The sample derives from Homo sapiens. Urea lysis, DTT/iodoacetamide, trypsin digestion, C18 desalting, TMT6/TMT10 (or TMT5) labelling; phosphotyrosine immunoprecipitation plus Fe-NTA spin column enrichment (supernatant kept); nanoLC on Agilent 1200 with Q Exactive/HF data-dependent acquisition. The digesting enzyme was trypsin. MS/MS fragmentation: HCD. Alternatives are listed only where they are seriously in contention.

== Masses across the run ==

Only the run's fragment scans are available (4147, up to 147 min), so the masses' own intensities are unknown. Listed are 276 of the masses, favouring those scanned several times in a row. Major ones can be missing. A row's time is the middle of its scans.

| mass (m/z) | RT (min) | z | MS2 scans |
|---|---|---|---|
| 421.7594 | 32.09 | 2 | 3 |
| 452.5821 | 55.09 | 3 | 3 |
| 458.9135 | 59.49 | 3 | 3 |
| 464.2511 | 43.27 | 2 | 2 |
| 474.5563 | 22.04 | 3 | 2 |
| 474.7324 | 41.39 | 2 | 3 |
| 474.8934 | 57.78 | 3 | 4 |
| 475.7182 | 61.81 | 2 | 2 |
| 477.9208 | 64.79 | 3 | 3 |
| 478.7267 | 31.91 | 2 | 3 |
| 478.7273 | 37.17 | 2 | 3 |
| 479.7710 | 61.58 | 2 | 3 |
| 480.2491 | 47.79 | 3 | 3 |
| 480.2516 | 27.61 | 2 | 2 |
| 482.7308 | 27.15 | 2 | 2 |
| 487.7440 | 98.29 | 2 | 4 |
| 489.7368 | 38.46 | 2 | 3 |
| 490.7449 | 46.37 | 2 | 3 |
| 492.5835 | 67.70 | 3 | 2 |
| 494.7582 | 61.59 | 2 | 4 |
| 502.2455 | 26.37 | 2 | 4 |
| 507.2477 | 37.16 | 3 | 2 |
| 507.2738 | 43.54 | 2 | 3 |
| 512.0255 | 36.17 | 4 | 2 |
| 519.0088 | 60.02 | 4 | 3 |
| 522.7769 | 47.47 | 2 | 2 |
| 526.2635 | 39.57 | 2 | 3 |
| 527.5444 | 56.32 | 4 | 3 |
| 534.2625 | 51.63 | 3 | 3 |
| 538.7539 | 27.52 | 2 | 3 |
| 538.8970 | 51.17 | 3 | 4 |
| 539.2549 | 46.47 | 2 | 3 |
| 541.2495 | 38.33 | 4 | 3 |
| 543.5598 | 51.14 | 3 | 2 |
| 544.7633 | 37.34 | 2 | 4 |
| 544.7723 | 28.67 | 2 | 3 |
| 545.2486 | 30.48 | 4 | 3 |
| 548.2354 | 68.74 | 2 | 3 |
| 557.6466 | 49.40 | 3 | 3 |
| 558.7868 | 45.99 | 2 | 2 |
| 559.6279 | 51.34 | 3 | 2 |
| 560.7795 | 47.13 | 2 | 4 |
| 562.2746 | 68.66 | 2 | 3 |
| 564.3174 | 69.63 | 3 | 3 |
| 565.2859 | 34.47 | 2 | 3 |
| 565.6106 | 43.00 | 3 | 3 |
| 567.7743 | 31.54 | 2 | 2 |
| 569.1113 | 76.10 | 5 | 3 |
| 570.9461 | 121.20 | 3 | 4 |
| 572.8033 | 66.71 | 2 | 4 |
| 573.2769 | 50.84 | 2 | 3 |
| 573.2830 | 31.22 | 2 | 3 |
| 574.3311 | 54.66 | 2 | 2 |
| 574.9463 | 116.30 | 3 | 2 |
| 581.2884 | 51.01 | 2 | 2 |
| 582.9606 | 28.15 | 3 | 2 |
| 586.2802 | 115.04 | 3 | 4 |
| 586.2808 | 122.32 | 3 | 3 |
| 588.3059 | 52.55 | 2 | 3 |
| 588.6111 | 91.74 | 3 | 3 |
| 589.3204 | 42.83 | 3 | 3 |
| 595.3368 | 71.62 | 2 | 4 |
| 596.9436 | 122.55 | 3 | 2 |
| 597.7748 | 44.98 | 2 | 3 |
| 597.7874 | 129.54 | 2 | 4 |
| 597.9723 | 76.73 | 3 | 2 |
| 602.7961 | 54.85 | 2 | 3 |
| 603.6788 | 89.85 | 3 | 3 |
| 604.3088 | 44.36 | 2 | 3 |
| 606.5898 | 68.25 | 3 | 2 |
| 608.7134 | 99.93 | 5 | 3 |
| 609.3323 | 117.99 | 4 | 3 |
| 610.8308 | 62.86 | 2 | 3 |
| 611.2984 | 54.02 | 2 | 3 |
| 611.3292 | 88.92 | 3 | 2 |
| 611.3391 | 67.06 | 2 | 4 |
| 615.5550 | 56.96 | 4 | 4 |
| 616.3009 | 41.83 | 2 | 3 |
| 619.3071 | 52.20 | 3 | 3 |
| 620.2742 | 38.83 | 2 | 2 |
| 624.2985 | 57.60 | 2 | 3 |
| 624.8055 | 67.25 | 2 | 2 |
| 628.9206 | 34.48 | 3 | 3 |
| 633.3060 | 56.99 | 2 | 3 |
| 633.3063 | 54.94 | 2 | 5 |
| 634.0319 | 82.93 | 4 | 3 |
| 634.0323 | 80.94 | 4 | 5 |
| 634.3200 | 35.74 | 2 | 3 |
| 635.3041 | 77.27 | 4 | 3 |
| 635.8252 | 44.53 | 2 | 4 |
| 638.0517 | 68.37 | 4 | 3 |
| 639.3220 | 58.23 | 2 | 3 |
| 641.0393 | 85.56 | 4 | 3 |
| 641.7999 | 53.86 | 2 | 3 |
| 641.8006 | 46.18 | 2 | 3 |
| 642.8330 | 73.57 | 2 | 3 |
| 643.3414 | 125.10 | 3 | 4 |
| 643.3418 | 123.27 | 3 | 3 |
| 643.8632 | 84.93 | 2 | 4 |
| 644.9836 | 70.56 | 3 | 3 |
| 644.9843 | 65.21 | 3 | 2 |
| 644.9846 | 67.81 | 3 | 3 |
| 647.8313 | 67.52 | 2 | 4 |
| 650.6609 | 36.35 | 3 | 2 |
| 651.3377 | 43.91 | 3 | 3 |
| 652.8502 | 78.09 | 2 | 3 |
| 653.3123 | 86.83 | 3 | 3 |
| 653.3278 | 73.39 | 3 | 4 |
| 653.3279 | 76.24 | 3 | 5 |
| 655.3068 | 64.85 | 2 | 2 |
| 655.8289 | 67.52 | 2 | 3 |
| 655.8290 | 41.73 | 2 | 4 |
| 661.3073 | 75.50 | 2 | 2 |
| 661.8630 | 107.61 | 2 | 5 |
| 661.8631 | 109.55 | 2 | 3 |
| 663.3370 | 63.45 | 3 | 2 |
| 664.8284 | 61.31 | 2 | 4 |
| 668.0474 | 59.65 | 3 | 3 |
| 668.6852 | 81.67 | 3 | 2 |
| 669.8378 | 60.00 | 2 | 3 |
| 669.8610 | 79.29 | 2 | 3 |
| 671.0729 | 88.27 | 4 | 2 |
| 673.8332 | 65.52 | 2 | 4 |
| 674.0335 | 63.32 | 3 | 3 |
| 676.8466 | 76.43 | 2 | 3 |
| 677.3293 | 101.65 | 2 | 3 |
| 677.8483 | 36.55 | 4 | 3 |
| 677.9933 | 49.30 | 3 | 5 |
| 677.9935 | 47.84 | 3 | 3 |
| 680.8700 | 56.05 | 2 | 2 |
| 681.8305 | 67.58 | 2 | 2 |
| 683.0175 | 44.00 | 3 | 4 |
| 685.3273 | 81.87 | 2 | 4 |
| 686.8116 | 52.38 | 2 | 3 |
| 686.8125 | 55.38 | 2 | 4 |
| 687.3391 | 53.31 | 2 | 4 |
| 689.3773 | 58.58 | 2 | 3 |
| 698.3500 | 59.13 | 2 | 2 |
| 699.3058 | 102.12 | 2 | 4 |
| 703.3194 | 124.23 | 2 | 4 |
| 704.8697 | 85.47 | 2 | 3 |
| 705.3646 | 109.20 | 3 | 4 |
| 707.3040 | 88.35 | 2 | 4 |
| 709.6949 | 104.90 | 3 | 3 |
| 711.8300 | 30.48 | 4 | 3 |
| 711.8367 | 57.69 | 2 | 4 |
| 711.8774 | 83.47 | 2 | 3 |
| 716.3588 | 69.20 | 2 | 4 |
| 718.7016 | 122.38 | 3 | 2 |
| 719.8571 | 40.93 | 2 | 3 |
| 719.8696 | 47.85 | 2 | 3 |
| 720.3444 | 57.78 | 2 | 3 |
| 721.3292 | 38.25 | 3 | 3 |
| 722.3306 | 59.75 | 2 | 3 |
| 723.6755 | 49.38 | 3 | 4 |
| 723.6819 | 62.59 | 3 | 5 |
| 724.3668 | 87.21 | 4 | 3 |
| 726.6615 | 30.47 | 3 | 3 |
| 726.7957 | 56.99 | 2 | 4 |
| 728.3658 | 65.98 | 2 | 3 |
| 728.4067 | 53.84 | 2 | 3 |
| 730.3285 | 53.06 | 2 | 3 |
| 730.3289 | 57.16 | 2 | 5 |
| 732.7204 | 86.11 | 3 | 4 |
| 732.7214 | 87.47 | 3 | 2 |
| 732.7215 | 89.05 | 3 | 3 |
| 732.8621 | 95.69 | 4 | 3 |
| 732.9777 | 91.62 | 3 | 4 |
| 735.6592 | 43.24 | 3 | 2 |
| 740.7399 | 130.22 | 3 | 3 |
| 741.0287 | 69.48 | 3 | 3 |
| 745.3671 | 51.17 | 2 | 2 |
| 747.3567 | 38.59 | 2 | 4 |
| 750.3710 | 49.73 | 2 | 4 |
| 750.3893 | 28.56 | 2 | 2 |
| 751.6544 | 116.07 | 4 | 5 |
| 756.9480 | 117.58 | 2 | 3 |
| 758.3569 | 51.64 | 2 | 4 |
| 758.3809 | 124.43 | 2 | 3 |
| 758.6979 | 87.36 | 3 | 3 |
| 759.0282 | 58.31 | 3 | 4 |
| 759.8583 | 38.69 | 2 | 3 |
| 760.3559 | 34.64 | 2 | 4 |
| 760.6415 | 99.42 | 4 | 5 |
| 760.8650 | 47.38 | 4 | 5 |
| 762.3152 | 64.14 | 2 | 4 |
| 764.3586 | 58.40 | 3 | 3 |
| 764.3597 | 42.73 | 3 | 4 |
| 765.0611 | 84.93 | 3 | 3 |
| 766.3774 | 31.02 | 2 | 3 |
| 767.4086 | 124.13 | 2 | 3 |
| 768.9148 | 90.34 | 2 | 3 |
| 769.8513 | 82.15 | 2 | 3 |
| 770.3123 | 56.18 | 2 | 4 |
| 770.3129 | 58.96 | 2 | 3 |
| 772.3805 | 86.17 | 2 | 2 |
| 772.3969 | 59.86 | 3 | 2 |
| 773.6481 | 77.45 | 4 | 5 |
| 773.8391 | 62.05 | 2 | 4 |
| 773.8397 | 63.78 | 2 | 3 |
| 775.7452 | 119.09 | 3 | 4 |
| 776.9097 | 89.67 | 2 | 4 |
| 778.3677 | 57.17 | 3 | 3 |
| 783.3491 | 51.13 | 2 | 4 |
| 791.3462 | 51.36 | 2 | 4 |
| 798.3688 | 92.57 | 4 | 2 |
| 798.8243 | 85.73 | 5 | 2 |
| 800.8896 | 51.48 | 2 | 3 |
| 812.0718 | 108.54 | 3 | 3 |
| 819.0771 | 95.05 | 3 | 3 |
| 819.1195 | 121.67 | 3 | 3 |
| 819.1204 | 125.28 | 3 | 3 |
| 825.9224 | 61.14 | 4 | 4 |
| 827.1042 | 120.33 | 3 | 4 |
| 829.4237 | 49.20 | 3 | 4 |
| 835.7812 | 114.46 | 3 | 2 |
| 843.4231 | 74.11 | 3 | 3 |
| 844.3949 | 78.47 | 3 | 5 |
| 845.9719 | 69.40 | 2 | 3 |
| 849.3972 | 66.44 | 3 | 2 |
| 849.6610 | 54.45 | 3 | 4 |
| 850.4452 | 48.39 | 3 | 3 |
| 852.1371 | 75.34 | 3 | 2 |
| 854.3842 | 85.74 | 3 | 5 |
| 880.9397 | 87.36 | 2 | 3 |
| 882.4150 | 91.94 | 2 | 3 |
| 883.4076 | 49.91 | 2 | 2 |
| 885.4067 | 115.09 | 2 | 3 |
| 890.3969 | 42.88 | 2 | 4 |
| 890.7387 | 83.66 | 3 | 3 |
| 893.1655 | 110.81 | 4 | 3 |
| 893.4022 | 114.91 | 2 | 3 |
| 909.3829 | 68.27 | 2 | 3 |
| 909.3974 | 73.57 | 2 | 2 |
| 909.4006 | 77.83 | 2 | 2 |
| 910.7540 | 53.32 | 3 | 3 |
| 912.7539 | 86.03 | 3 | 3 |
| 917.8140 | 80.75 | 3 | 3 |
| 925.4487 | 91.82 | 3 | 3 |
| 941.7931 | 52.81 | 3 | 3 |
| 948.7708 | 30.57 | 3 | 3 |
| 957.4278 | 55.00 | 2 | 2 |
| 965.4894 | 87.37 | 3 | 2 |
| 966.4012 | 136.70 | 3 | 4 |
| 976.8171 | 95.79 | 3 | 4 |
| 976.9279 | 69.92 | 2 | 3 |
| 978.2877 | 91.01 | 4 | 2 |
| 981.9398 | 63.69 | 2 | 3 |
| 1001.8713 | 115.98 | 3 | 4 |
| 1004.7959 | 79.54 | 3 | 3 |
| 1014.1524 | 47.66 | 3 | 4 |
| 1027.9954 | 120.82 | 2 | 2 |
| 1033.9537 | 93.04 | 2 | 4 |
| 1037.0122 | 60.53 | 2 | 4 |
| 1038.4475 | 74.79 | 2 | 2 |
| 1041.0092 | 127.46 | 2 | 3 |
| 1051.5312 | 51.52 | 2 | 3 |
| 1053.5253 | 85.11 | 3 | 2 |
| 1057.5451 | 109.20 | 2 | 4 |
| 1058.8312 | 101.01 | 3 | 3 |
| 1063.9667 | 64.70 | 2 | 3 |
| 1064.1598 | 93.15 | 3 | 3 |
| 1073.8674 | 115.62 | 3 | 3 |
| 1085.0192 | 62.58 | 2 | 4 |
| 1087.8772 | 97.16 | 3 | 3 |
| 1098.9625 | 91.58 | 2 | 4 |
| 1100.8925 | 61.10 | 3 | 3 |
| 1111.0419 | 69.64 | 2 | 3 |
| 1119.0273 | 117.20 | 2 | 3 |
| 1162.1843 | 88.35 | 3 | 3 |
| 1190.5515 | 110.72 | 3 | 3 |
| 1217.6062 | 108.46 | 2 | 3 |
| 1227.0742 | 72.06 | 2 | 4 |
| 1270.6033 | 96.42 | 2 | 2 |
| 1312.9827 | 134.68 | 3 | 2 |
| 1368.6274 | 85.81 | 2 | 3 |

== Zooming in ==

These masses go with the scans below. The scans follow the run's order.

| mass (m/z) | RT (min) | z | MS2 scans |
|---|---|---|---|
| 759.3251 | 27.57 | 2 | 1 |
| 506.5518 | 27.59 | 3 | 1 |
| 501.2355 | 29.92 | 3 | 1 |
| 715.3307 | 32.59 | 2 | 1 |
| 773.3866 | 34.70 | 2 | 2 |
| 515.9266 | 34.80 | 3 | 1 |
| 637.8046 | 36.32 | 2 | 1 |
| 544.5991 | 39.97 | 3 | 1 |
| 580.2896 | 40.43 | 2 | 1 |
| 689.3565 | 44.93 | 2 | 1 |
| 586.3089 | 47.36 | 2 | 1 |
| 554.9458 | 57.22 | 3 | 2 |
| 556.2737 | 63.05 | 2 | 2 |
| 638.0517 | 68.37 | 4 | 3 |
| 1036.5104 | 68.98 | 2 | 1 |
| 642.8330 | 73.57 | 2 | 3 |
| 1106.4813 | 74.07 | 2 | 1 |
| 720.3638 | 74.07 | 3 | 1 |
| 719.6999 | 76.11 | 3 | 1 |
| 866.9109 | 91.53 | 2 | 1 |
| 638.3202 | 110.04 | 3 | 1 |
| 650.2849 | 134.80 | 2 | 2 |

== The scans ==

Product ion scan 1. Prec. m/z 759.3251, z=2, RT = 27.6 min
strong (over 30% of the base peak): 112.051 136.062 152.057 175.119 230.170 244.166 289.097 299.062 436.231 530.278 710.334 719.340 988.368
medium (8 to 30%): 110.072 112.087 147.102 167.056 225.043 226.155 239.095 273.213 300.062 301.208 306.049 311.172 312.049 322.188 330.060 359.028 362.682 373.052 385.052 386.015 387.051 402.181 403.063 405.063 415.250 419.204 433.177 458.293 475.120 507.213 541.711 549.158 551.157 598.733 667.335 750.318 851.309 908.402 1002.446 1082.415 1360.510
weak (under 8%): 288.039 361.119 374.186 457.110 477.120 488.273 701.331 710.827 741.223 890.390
ID: [+229.1629]-ANDHGY[+79.9663]DNFR, secure
Labelled peaks:
530.278: b3
436.231: y3
988.368: y7
710.334: precursor-98^2+
230.170: cleaved tag
175.119: y1
750.318: precursor-18^2+
301.208: b1
415.250: b2
667.335: b4
322.188: y2
541.711: b7^2+
598.733: b8^2+
273.213: a1
1082.415: b7
419.204: y3-17
362.682: b5^2+
112.087: Imm-R-17
110.072: Imm-H
851.309: y6

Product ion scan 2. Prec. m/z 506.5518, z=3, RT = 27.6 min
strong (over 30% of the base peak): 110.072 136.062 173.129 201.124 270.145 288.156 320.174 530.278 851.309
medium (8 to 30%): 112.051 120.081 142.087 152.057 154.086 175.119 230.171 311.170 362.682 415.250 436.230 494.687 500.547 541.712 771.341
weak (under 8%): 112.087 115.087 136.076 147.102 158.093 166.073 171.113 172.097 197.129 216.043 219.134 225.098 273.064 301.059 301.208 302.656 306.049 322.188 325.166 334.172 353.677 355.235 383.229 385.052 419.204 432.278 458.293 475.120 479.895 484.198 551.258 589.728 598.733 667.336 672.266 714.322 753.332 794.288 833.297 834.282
The same neutral mass as scan 1, at another charge and at about the same time. The peaks in common include that scan's b4, b5^2+, b7^2+, b8^2+, y1, y2, y3 and y6.
ID: [+229.1629]-ANDHGY[+79.9663]DNFR, secure
Labelled peaks:
110.072: Imm-H
530.278: b3
851.309: y6
436.230: y3
175.119: y1
415.250: b2
120.081: Imm-F
362.682: b5^2+
494.687: y7^2+
230.171: cleaved tag
541.712: b7^2+
500.547: precursor-18^3+
598.733: b8^2+
833.297: y6-18
334.172: b4^2+
484.198: b6^2+
551.258: y4
112.087: Imm-R-17
322.188: y2
216.043: Imm-Y(ph)
158.093: y1-17
794.288: y5
273.064: int(GY[+79.9663]-28)
301.059: int(GY[+79.9663])
834.282: y6-17
589.728: b8-18^2+
419.204: y3-17
301.208: b1
353.677: b5-18^2+
667.336: b4
672.266: b9^2+
325.166: b4-18^2+
136.076: Imm-Y

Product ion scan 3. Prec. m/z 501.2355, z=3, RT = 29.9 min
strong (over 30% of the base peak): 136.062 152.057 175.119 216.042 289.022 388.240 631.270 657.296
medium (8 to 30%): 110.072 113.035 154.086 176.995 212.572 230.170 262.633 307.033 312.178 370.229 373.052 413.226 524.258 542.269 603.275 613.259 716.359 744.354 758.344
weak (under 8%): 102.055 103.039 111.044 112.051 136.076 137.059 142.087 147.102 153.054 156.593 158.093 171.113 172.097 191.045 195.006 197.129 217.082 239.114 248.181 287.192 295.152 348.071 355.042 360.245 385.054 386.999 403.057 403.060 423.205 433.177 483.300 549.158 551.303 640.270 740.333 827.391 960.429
ID: [+229.1629]-GTY[+79.9663]LTDETHR, secure
Labelled peaks:
631.270: b3
657.296: y5
216.042: Imm-Y(ph)
388.240: b2
175.119: y1
542.269: y4
613.259: b3-18
413.226: y3
716.359: a4
758.344: y6
370.229: b2-18
744.354: b4
110.072: Imm-H
603.275: a3
524.258: y4-18
312.178: y2
230.170: cleaved tag
262.633: y4-18^2+
740.333: y6-18
287.192: b1
217.082: int(TD)
136.076: Imm-Y
360.245: a2
156.593: y2^2+
295.152: y2-17
102.055: Imm-E
158.093: y1-17
960.429: b6
827.391: b5-18
239.114: int(TH)
640.270: y5-17

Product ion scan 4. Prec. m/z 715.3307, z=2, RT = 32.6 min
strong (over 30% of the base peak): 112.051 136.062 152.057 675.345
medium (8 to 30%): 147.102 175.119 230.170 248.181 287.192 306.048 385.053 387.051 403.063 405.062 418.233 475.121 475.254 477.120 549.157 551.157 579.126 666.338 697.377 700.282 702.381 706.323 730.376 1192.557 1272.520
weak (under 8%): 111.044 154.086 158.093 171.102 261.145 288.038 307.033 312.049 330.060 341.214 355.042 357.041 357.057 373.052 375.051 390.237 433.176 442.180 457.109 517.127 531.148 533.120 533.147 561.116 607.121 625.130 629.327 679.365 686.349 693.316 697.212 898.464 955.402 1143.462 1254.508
ID: [+229.1629]-GMGPGTPAGY[+79.9663]GR, secure
Labelled peaks:
230.170: cleaved tag
700.282: y6
706.323: precursor-18^2+
730.376: b6
418.233: b2
475.254: b3
287.192: b1
175.119: y1
666.338: precursor-98^2+
702.381: a6
955.402: y9
390.237: a2
629.327: b5
898.464: b8
158.093: y1-17
1143.462: y11

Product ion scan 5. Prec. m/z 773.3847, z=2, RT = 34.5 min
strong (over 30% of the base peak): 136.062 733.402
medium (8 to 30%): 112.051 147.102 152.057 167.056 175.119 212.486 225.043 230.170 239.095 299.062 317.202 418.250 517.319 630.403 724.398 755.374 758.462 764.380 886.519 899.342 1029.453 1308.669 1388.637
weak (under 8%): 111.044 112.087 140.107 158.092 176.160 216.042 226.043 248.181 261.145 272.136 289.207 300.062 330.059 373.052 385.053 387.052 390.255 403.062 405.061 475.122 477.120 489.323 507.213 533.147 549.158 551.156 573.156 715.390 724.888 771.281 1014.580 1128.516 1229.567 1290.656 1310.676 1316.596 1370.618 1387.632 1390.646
ID: [+229.1629]-STVLQQQY[+79.9663]NR, secure
Labelled peaks:
230.170: cleaved tag
517.319: b3
630.403: b4
724.398: precursor-98^2+
764.380: precursor-18^2+
758.462: b5
175.119: y1
418.250: b2
317.202: b1
899.342: y6-17
1029.453: y7
886.519: b6
1229.567: y9
489.323: a3
289.207: a1
1014.580: b7
771.281: y5-17
1128.516: y8
272.136: y2-17
112.087: Imm-R-17
390.255: a2
216.042: Imm-Y(ph)
158.092: y1-17

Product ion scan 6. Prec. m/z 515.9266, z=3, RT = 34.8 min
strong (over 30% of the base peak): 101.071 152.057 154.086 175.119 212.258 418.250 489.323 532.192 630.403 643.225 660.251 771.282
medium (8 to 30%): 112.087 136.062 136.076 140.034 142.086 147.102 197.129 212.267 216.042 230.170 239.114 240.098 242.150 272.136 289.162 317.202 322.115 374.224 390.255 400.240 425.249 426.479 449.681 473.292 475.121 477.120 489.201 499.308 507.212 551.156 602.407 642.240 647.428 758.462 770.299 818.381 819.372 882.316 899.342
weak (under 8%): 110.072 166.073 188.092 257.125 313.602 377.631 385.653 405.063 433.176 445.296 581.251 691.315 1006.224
Same neutral mass as scan 5, in a different charge state and at about the same time. Recurring here: scan 5's b1, b2, b4, b5 and y1.
ID: [+229.1629]-STVLQQQY[+79.9663]NR, secure
Labelled peaks:
418.250: b2
630.403: b4
771.282: y5-17
489.323: a3
532.192: y3
175.119: y1
101.071: Imm-Q
643.225: y4-17
660.251: y4
899.342: y6-17
499.308: b3-18
758.462: b5
317.202: b1
230.170: cleaved tag
289.162: y2
642.240: y4-18
390.255: a2
216.042: Imm-Y(ph)
322.115: y4-17^2+
400.240: b2-18
112.087: Imm-R-17
242.150: int(LQ)
272.136: y2-17
602.407: a4
136.076: Imm-Y
257.125: int(QQ)

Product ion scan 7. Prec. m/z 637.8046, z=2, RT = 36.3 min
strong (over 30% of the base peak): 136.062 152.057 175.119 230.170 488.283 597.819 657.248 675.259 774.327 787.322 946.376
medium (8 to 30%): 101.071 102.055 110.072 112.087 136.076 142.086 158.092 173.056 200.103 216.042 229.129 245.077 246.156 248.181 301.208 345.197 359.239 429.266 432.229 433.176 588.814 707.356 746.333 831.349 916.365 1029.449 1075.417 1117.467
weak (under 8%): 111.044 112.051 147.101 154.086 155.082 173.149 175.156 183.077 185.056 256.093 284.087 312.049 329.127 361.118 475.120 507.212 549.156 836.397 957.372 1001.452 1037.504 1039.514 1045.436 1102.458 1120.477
ID: [+229.1629]-AQY[+79.9663]DELAR, secure
Labelled peaks:
175.119: y1
230.170: cleaved tag
488.283: y4
787.322: b4
102.055: Imm-E
916.365: b5
588.814: precursor-98^2+
158.092: y1-17
246.156: y2
216.042: Imm-Y(ph)
429.266: b2
1029.449: b6
359.239: y3
112.087: Imm-R-17
301.208: b1
136.076: Imm-Y
101.071: Imm-Q
229.129: y2-17
957.372: y7-17
1001.452: a6

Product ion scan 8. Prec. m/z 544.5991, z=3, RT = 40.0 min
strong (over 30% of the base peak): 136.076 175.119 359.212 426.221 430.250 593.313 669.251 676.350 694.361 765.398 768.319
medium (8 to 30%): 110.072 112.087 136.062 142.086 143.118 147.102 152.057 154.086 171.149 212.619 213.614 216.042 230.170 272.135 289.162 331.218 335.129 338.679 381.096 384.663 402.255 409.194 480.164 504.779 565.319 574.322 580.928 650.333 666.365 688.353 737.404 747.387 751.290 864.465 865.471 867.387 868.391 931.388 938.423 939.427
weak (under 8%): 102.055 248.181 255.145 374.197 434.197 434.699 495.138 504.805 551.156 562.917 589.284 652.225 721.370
ID: [+229.1629]-EAYTAVVY[+79.9663]HNR, secure
Labelled peaks:
430.250: b2
768.319: y5
765.398: b5
694.361: b4
669.251: y4
136.076: Imm-Y
593.313: b3
676.350: b4-18
175.119: y1
426.221: y3
359.212: b1
289.162: y2
110.072: Imm-H
867.387: y6
230.170: cleaved tag
747.387: b5-18
384.663: y5^2+
381.096: int(Y[+79.9663]H)
865.471: b6 isotope
216.042: Imm-Y(ph)
864.465: b6
272.135: y2-17
565.319: a3
213.614: y3^2+
335.129: y4^2+
112.087: Imm-R-17
331.218: a1
737.404: a5
939.427: y7 isotope
402.255: a2
409.194: y3-17
938.423: y7
666.365: a4
751.290: y5-17
480.164: int(VY[+79.9663]H)
652.225: y4-17
434.699: y6^2+ isotope
434.197: y6^2+
495.138: int(Y[+79.9663]HN)
102.055: Imm-E

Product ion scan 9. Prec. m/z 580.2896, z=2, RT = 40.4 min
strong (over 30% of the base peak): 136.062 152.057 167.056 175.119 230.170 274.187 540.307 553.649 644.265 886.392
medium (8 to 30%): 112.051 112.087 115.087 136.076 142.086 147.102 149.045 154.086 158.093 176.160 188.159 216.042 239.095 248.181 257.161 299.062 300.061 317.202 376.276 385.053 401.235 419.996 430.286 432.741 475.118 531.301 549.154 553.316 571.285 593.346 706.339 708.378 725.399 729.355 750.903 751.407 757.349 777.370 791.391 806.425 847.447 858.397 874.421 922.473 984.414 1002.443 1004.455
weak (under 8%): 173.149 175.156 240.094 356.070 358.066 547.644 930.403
ID: [+229.1629]-GNY[+79.9663]IEVR, secure
Labelled peaks:
274.187: y2
230.170: cleaved tag
175.119: y1
886.392: b5
644.265: b3
757.349: b4
531.301: precursor-98^2+
136.076: Imm-Y
158.093: y1-17
112.087: Imm-R-17
729.355: a4
858.397: a5
401.235: b2
571.285: precursor-18^2+
257.161: y2-17
216.042: Imm-Y(ph)

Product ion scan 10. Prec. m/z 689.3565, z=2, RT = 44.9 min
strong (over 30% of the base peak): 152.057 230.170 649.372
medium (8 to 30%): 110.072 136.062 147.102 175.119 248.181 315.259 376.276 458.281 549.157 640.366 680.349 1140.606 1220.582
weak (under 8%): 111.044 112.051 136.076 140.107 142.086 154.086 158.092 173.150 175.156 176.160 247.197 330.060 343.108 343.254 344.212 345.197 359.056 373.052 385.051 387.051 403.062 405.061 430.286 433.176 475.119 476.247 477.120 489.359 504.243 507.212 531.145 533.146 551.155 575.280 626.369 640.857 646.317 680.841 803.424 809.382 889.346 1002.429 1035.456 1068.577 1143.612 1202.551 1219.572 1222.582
ID: [+229.1629]-NC[+57.0215]AAY[+79.9663]LK[+229.1629], favoured
Labelled peaks:
230.170: cleaved tag
376.276: y1
640.366: precursor-98^2+
680.349: precursor-18^2+
646.317: b4
344.212: b1
1002.429: b6
680.841: precursor-17^2+
889.346: b5
489.359: y2
504.243: b2
575.280: b3
476.247: a2
136.076: Imm-Y
803.424: y4

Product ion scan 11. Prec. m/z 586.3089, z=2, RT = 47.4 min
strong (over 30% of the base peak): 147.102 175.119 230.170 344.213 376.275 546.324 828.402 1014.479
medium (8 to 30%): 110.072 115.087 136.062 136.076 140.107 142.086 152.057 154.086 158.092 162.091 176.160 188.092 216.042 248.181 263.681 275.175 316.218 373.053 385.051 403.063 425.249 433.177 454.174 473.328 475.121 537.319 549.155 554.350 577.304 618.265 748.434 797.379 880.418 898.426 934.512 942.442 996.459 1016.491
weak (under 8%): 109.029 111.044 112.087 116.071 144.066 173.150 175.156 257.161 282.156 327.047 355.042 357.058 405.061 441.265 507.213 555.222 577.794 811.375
ID: [+229.1629]-NPIY[+79.9663]TVR, secure
Labelled peaks:
175.119: y1
344.213: b1
230.170: cleaved tag
828.402: y6
554.350: b3
316.218: a1
216.042: Imm-Y(ph)
577.304: precursor-18^2+
797.379: b4
898.426: b5
537.319: precursor-98^2+
158.092: y1-17
880.418: b5-18
136.076: Imm-Y
454.174: int(PIY[+79.9663])
618.265: y4
811.375: y6-17
112.087: Imm-R-17
555.222: int(PIY[+79.9663]T)
441.265: b2
577.794: precursor-17^2+
257.161: y2-17

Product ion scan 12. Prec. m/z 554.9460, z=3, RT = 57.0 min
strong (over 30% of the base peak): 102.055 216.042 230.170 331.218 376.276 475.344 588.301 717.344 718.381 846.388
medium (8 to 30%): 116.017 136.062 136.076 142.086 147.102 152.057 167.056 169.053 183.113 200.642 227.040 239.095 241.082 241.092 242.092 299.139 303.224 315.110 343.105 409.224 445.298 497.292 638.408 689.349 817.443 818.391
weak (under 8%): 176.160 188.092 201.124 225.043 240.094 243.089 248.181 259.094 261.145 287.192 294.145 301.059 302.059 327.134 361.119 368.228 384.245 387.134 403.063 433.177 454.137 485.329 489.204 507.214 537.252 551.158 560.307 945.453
ID: [+229.1629]-TPC[+57.0215]EEVY[+79.9663]VK[+229.1629], secure
Labelled peaks:
376.276: y1
216.042: Imm-Y(ph)
475.344: y2
331.218: b1
718.381: y3
230.170: cleaved tag
846.388: b5
102.055: Imm-E
588.301: b3
717.344: b4
315.110: int(VY[+79.9663]-28)
343.105: int(VY[+79.9663])
136.076: Imm-Y
689.349: a4
303.224: a1
241.082: int(EE-18)
818.391: a5
817.443: y4
409.224: y4^2+
560.307: a3
259.094: int(EE)
945.453: b6
387.134: int(PC[+57.0215]E)

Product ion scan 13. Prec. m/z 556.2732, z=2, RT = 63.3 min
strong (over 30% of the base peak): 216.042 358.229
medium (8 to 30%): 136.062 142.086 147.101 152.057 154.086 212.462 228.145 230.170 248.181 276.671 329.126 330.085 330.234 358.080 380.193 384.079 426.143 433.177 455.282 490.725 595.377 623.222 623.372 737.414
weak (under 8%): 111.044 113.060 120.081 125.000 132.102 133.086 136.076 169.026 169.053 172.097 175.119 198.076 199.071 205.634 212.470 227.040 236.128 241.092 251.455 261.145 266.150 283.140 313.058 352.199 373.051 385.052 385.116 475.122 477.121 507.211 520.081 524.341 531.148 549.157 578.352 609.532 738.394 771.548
ID: [+229.1629]-QPPANY[+79.9663]I, secure
Labelled peaks:
358.229: b1
216.042: Imm-Y(ph)
737.414: b5
623.372: b4
330.234: a1
380.193: int(PPAN)
230.170: cleaved tag
595.377: a4
455.282: b2
623.222: int(PPANY[+79.9663])
136.076: Imm-Y
524.341: a3
283.140: int(PAN)
266.150: int(PPA)
132.102: y1

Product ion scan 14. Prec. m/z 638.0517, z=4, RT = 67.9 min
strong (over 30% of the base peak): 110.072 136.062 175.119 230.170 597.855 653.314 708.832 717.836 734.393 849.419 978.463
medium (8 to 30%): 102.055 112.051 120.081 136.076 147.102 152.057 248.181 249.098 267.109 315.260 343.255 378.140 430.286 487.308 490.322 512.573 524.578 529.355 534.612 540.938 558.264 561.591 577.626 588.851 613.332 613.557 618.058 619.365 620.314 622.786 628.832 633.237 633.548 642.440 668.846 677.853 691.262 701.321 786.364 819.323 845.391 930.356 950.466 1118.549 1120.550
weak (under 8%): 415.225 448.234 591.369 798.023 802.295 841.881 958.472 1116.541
ID: [+229.1629]-LFEDDEHEK[+229.1629]EQY[+79.9663]C[+57.0215]IR, secure
Labelled peaks:
849.419: b5
110.072: Imm-H
230.170: cleaved tag
978.463: b6
175.119: y1
653.314: y7^2+
717.836: y8^2+
708.832: y8-18^2+
734.393: b4
343.255: b1
524.578: y9^3+
490.322: b2
930.356: y6-18
249.098: int(EH-18)
613.557: precursor-98^4+
102.055: Imm-E
786.364: y9^2+
534.612: b9^3+
267.109: int(EH)
577.626: b10^3+
619.365: b3
691.262: y4
558.264: b7^2+
633.548: precursor-18^4+
620.314: b11^3+
950.466: a6
120.081: Imm-F
819.323: y5
701.321: b12^3+
622.786: b8^2+
487.308: int(EK[+229.1629])
136.076: Imm-Y
315.260: a1
841.881: y10-18^2+
448.234: y3
802.295: y5-17
591.369: a3

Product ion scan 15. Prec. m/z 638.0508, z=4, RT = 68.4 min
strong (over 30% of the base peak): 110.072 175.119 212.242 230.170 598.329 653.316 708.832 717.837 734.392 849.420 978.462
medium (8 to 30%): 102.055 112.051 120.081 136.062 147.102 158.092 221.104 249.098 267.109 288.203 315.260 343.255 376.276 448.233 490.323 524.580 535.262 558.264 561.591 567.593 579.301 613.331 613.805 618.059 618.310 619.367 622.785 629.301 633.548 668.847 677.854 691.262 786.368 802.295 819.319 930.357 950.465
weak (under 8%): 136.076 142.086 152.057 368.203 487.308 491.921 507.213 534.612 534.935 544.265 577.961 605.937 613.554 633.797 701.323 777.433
Same precursor as scan 14 and at about the same time. Shared peaks include that scan's y1, y3, y4, y5, y7^2+, y8^2+, y9^2+ and y9^3+.
ID: [+229.1629]-LFEDDEHEK[+229.1629]EQY[+79.9663]C[+57.0215]IR, secure
Labelled peaks:
110.072: Imm-H
849.420: b5
230.170: cleaved tag
978.462: b6
175.119: y1
734.392: b4
653.316: y7^2+
717.837: y8^2+
708.832: y8-18^2+
619.367: b3
343.255: b1
102.055: Imm-E
490.323: b2
524.580: y9^3+
249.098: int(EH-18)
786.368: y9^2+
930.357: y6-18
558.264: b7^2+
267.109: int(EH)
691.262: y4
613.805: precursor-98^4+ isotope
120.081: Imm-F
633.548: precursor-18^4+
622.785: b8^2+
950.465: a6
315.260: a1
802.295: y5-17
819.319: y5
158.092: y1-17
288.203: y2
567.593: y10^3+
448.233: y3
701.323: b12^3+
613.554: precursor-98^4+
487.308: int(EK[+229.1629])
633.797: precursor-17^4+
534.612: b9^3+
605.937: y11^3+
136.076: Imm-Y

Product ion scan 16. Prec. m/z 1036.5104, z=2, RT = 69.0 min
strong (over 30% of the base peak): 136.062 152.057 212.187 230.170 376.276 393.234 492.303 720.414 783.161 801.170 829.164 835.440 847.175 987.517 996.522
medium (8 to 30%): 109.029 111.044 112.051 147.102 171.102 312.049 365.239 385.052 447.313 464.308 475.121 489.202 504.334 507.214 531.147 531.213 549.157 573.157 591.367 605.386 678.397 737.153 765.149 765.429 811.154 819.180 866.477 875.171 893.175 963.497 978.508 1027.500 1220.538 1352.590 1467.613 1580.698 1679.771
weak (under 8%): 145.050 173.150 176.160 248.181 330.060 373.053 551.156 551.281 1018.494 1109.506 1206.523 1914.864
ID: [+229.1629]-YVLDDQY[+79.9663]TSSSGAK[+229.1629], secure
Labelled peaks:
230.170: cleaved tag
393.234: b1
492.303: b2
720.414: b4
835.440: b5
987.517: precursor-98^2+
376.276: y1
504.334: y3
365.239: a1
605.386: b3
765.429: y6
1027.500: precursor-18^2+
591.367: y4
678.397: y5
464.308: a2
866.477: y7
1352.590: y10
1220.538: y9-17
1580.698: y12
963.497: b6
1467.613: y11
447.313: y2
1679.771: y13
1206.523: b7
1109.506: y8

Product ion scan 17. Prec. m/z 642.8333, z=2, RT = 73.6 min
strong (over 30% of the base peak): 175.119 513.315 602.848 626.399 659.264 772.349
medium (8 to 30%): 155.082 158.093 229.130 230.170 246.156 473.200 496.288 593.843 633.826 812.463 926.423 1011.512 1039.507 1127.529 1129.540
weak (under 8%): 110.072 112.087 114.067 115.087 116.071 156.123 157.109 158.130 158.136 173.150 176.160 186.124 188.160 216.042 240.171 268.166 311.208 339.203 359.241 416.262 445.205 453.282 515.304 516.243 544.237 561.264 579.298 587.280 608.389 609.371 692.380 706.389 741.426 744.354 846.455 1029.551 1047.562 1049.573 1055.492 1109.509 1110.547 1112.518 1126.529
ID: [+229.1629]-Y[+79.9663]ADLPGIAR, secure
Labelled peaks:
659.264: b3
626.399: y6
175.119: y1
772.349: b4
513.315: y5
926.423: b6
230.170: cleaved tag
593.843: precursor-98^2+
473.200: b1
633.826: precursor-18^2+
246.156: y2
496.288: y5-17
158.093: y1-17
155.082: int(PG)
1011.512: a7
229.130: y2-17
812.463: y8
1039.507: b7
268.166: int(LPG)
112.087: Imm-R-17
445.205: a1
744.354: a4
339.203: int(PGIA)
544.237: b2
609.371: y6-17
741.426: y7
1110.547: b8
416.262: y4
516.243: a2
359.241: y3
216.042: Imm-Y(ph)
157.109: y1-18

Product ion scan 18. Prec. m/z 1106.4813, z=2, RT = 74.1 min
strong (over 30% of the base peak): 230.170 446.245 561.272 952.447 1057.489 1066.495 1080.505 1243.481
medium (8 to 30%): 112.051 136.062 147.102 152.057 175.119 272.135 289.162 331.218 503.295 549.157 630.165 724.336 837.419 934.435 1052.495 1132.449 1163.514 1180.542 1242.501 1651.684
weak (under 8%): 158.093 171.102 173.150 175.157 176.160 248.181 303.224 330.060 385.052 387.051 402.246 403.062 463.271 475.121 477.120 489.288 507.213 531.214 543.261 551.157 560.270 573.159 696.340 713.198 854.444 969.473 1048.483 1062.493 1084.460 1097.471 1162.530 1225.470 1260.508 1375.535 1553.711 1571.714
ID: [+229.1629]-TDDYLDQPC[+57.0215]Y[+79.9663]ETINR, secure
Labelled peaks:
561.272: b3
952.447: b6
446.245: b2
1080.505: b7
1057.489: precursor-98^2+
1243.481: y9-17
230.170: cleaved tag
724.336: b4
175.119: y1
1132.449: y8
837.419: b5
503.295: y4
272.135: y2-17
331.218: b1
1651.684: y12
934.435: b6-18
289.162: y2
1242.501: y9-18
630.165: int(PC[+57.0215]Y[+79.9663]E)
303.224: a1
402.246: y3
1375.535: y10
1097.471: precursor-18^2+
1062.493: b7-18
158.093: y1-17
696.340: a4
543.261: b3-18
1260.508: y9

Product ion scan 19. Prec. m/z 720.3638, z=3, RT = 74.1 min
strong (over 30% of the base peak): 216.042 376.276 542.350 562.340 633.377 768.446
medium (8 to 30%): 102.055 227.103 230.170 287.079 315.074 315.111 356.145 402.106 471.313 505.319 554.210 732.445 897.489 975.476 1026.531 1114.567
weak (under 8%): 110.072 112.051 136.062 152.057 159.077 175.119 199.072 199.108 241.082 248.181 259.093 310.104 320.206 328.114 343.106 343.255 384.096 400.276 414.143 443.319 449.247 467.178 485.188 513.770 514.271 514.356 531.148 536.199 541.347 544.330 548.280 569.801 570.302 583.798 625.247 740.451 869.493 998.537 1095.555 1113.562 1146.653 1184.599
ID: [+229.1629]-LGAAPEEESAY[+79.9663]VAGEK[+229.1629], secure
Labelled peaks:
542.350: b4
562.340: y3
633.377: y4
216.042: Imm-Y(ph)
376.276: y1
768.446: b6
471.313: b3
897.489: b7
230.170: cleaved tag
732.445: y5
315.074: int(AY[+79.9663])
402.106: int(SAY[+79.9663])
1026.531: b8
356.145: int(PEE)
505.319: y2
102.055: Imm-E
227.103: int(PE)
315.111: int(Y[+79.9663]V-28)
975.476: y6
1114.567: b9 isotope
287.079: int(AY[+79.9663]-28)
485.188: int(PEEE)
1113.562: b9
1095.555: b9-18
514.356: a4
259.093: int(EE)
414.143: int(AY[+79.9663]V)
343.255: b1
740.451: a6
1184.599: b10
400.276: b2
241.082: int(EE-18)
869.493: a7
998.537: a8
159.077: int(SA)
343.106: int(Y[+79.9663]V)
199.108: int(PE-28)
443.319: a3
531.148: int(ESAY[+79.9663])
544.330: y3-18
384.096: int(SAY[+79.9663]-18)

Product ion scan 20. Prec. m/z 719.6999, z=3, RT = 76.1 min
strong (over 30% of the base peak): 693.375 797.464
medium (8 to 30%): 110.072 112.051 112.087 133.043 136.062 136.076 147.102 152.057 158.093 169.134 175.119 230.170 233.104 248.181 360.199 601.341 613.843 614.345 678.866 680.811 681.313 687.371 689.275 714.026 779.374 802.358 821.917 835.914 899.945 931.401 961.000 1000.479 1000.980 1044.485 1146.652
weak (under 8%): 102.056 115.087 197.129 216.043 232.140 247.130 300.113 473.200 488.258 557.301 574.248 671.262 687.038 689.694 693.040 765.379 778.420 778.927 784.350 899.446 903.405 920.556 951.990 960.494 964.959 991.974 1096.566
ID: [+229.1629]-Y[+79.9663]ESLELC[+57.0215]RPVLQQGR, secure
Labelled peaks:
797.464: y7
714.026: precursor-17^3+
931.401: b5
614.345: y10^2+ isotope
175.119: y1
230.170: cleaved tag
613.843: y10^2+
689.275: b3
601.341: y5
899.945: b12^2+ isotope
681.313: b8^2+ isotope
112.087: Imm-R-17
360.199: y3
133.043: Imm-C(cam)
802.358: b4
680.811: b8^2+
158.093: y1-17
1044.485: b6
136.076: Imm-Y
557.301: y9^2+
488.258: y4
216.043: Imm-Y(ph)
778.927: y13^2+ isotope
473.200: b1
232.140: y2
1096.566: y9-17
899.446: b12^2+
784.350: b4-18
778.420: y13^2+
671.262: b3-18
102.056: Imm-E
687.038: precursor-98^3+
903.405: a5
574.248: a2

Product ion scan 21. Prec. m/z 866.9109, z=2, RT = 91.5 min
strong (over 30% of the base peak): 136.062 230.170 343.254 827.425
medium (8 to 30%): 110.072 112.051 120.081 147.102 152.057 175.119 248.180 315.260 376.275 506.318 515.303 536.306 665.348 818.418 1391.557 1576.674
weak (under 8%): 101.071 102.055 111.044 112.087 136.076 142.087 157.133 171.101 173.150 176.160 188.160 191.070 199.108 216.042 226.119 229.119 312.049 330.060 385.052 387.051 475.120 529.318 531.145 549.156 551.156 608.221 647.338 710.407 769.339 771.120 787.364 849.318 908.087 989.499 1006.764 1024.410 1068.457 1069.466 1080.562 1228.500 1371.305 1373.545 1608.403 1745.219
ID: [+229.1629]-IYGFY[+79.9663]DEC[+57.0215]K[+229.1629], secure
Labelled peaks:
230.170: cleaved tag
343.254: b1
315.260: a1
376.275: y1
536.306: y2
506.318: b2
120.081: Imm-F
665.348: y3
647.338: y3-18
136.076: Imm-Y
710.407: b4
1068.457: b6
216.042: Imm-Y(ph)
102.055: Imm-E

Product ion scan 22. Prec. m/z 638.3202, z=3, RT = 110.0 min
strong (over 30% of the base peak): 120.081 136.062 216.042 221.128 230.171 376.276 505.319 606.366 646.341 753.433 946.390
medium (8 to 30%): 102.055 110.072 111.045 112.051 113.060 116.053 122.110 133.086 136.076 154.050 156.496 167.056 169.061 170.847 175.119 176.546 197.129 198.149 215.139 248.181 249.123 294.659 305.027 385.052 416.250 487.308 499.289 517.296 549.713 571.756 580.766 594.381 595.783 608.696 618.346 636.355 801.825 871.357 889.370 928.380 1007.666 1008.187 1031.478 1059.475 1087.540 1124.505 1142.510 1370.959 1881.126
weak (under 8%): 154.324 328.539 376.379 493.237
ID: [+229.1629]-WTEY[+79.9663]GLTFTEK[+229.1629], secure
Labelled peaks:
606.366: y3
120.081: Imm-F
505.319: y2
946.390: b5
376.276: y1
646.341: b3
221.128: int(TF-28)
216.042: Imm-Y(ph)
230.171: cleaved tag
753.433: y4
416.250: b1
1031.478: a6
889.370: b4
1142.510: b7-18
517.296: b2
1059.475: b6
197.129: int(LT-18)
928.380: b5-18
871.357: b4-18
249.123: int(TF)
136.076: Imm-Y
499.289: b2-18
618.346: a3
215.139: int(LT)
487.308: y2-18
102.055: Imm-E

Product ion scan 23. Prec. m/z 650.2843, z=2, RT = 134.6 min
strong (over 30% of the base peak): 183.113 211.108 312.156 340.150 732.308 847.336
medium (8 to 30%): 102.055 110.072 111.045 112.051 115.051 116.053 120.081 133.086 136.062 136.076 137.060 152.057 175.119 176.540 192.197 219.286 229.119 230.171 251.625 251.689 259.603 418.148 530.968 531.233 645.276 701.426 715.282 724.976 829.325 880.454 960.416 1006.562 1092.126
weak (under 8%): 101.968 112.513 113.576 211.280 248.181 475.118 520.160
ID: none found

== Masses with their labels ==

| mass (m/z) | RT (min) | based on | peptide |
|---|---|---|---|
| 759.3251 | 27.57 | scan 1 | [+229.1629]-ANDHGY[+79.9663]DNFR |
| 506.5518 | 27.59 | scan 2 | [+229.1629]-ANDHGY[+79.9663]DNFR |
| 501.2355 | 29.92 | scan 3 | [+229.1629]-GTY[+79.9663]LTDETHR |
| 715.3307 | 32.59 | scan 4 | [+229.1629]-GMGPGTPAGY[+79.9663]GR |
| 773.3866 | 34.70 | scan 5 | [+229.1629]-STVLQQQY[+79.9663]NR |
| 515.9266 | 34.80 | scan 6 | [+229.1629]-STVLQQQY[+79.9663]NR |
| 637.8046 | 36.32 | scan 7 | [+229.1629]-AQY[+79.9663]DELAR |
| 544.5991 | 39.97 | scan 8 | [+229.1629]-EAYTAVVY[+79.9663]HNR |
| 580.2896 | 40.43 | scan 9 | [+229.1629]-GNY[+79.9663]IEVR |
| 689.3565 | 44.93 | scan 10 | [+229.1629]-NC[+57.0215]AAY[+79.9663]LK[+229.1629] (uncertain) |
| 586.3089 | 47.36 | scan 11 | [+229.1629]-NPIY[+79.9663]TVR |
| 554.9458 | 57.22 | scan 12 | [+229.1629]-TPC[+57.0215]EEVY[+79.9663]VK[+229.1629] |
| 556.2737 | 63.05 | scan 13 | [+229.1629]-QPPANY[+79.9663]I |
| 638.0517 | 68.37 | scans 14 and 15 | [+229.1629]-LFEDDEHEK[+229.1629]EQY[+79.9663]C[+57.0215]IR |
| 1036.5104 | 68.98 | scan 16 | [+229.1629]-YVLDDQY[+79.9663]TSSSGAK[+229.1629] |
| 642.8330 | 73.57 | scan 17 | [+229.1629]-Y[+79.9663]ADLPGIAR |
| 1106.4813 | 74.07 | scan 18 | [+229.1629]-TDDYLDQPC[+57.0215]Y[+79.9663]ETINR |
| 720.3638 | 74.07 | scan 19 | [+229.1629]-LGAAPEEESAY[+79.9663]VAGEK[+229.1629] |
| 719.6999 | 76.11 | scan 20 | [+229.1629]-Y[+79.9663]ESLELC[+57.0215]RPVLQQGR |
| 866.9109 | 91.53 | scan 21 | [+229.1629]-IYGFY[+79.9663]DEC[+57.0215]K[+229.1629] |
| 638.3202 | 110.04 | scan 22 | [+229.1629]-WTEY[+79.9663]GLTFTEK[+229.1629] |
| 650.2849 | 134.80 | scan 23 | not assigned |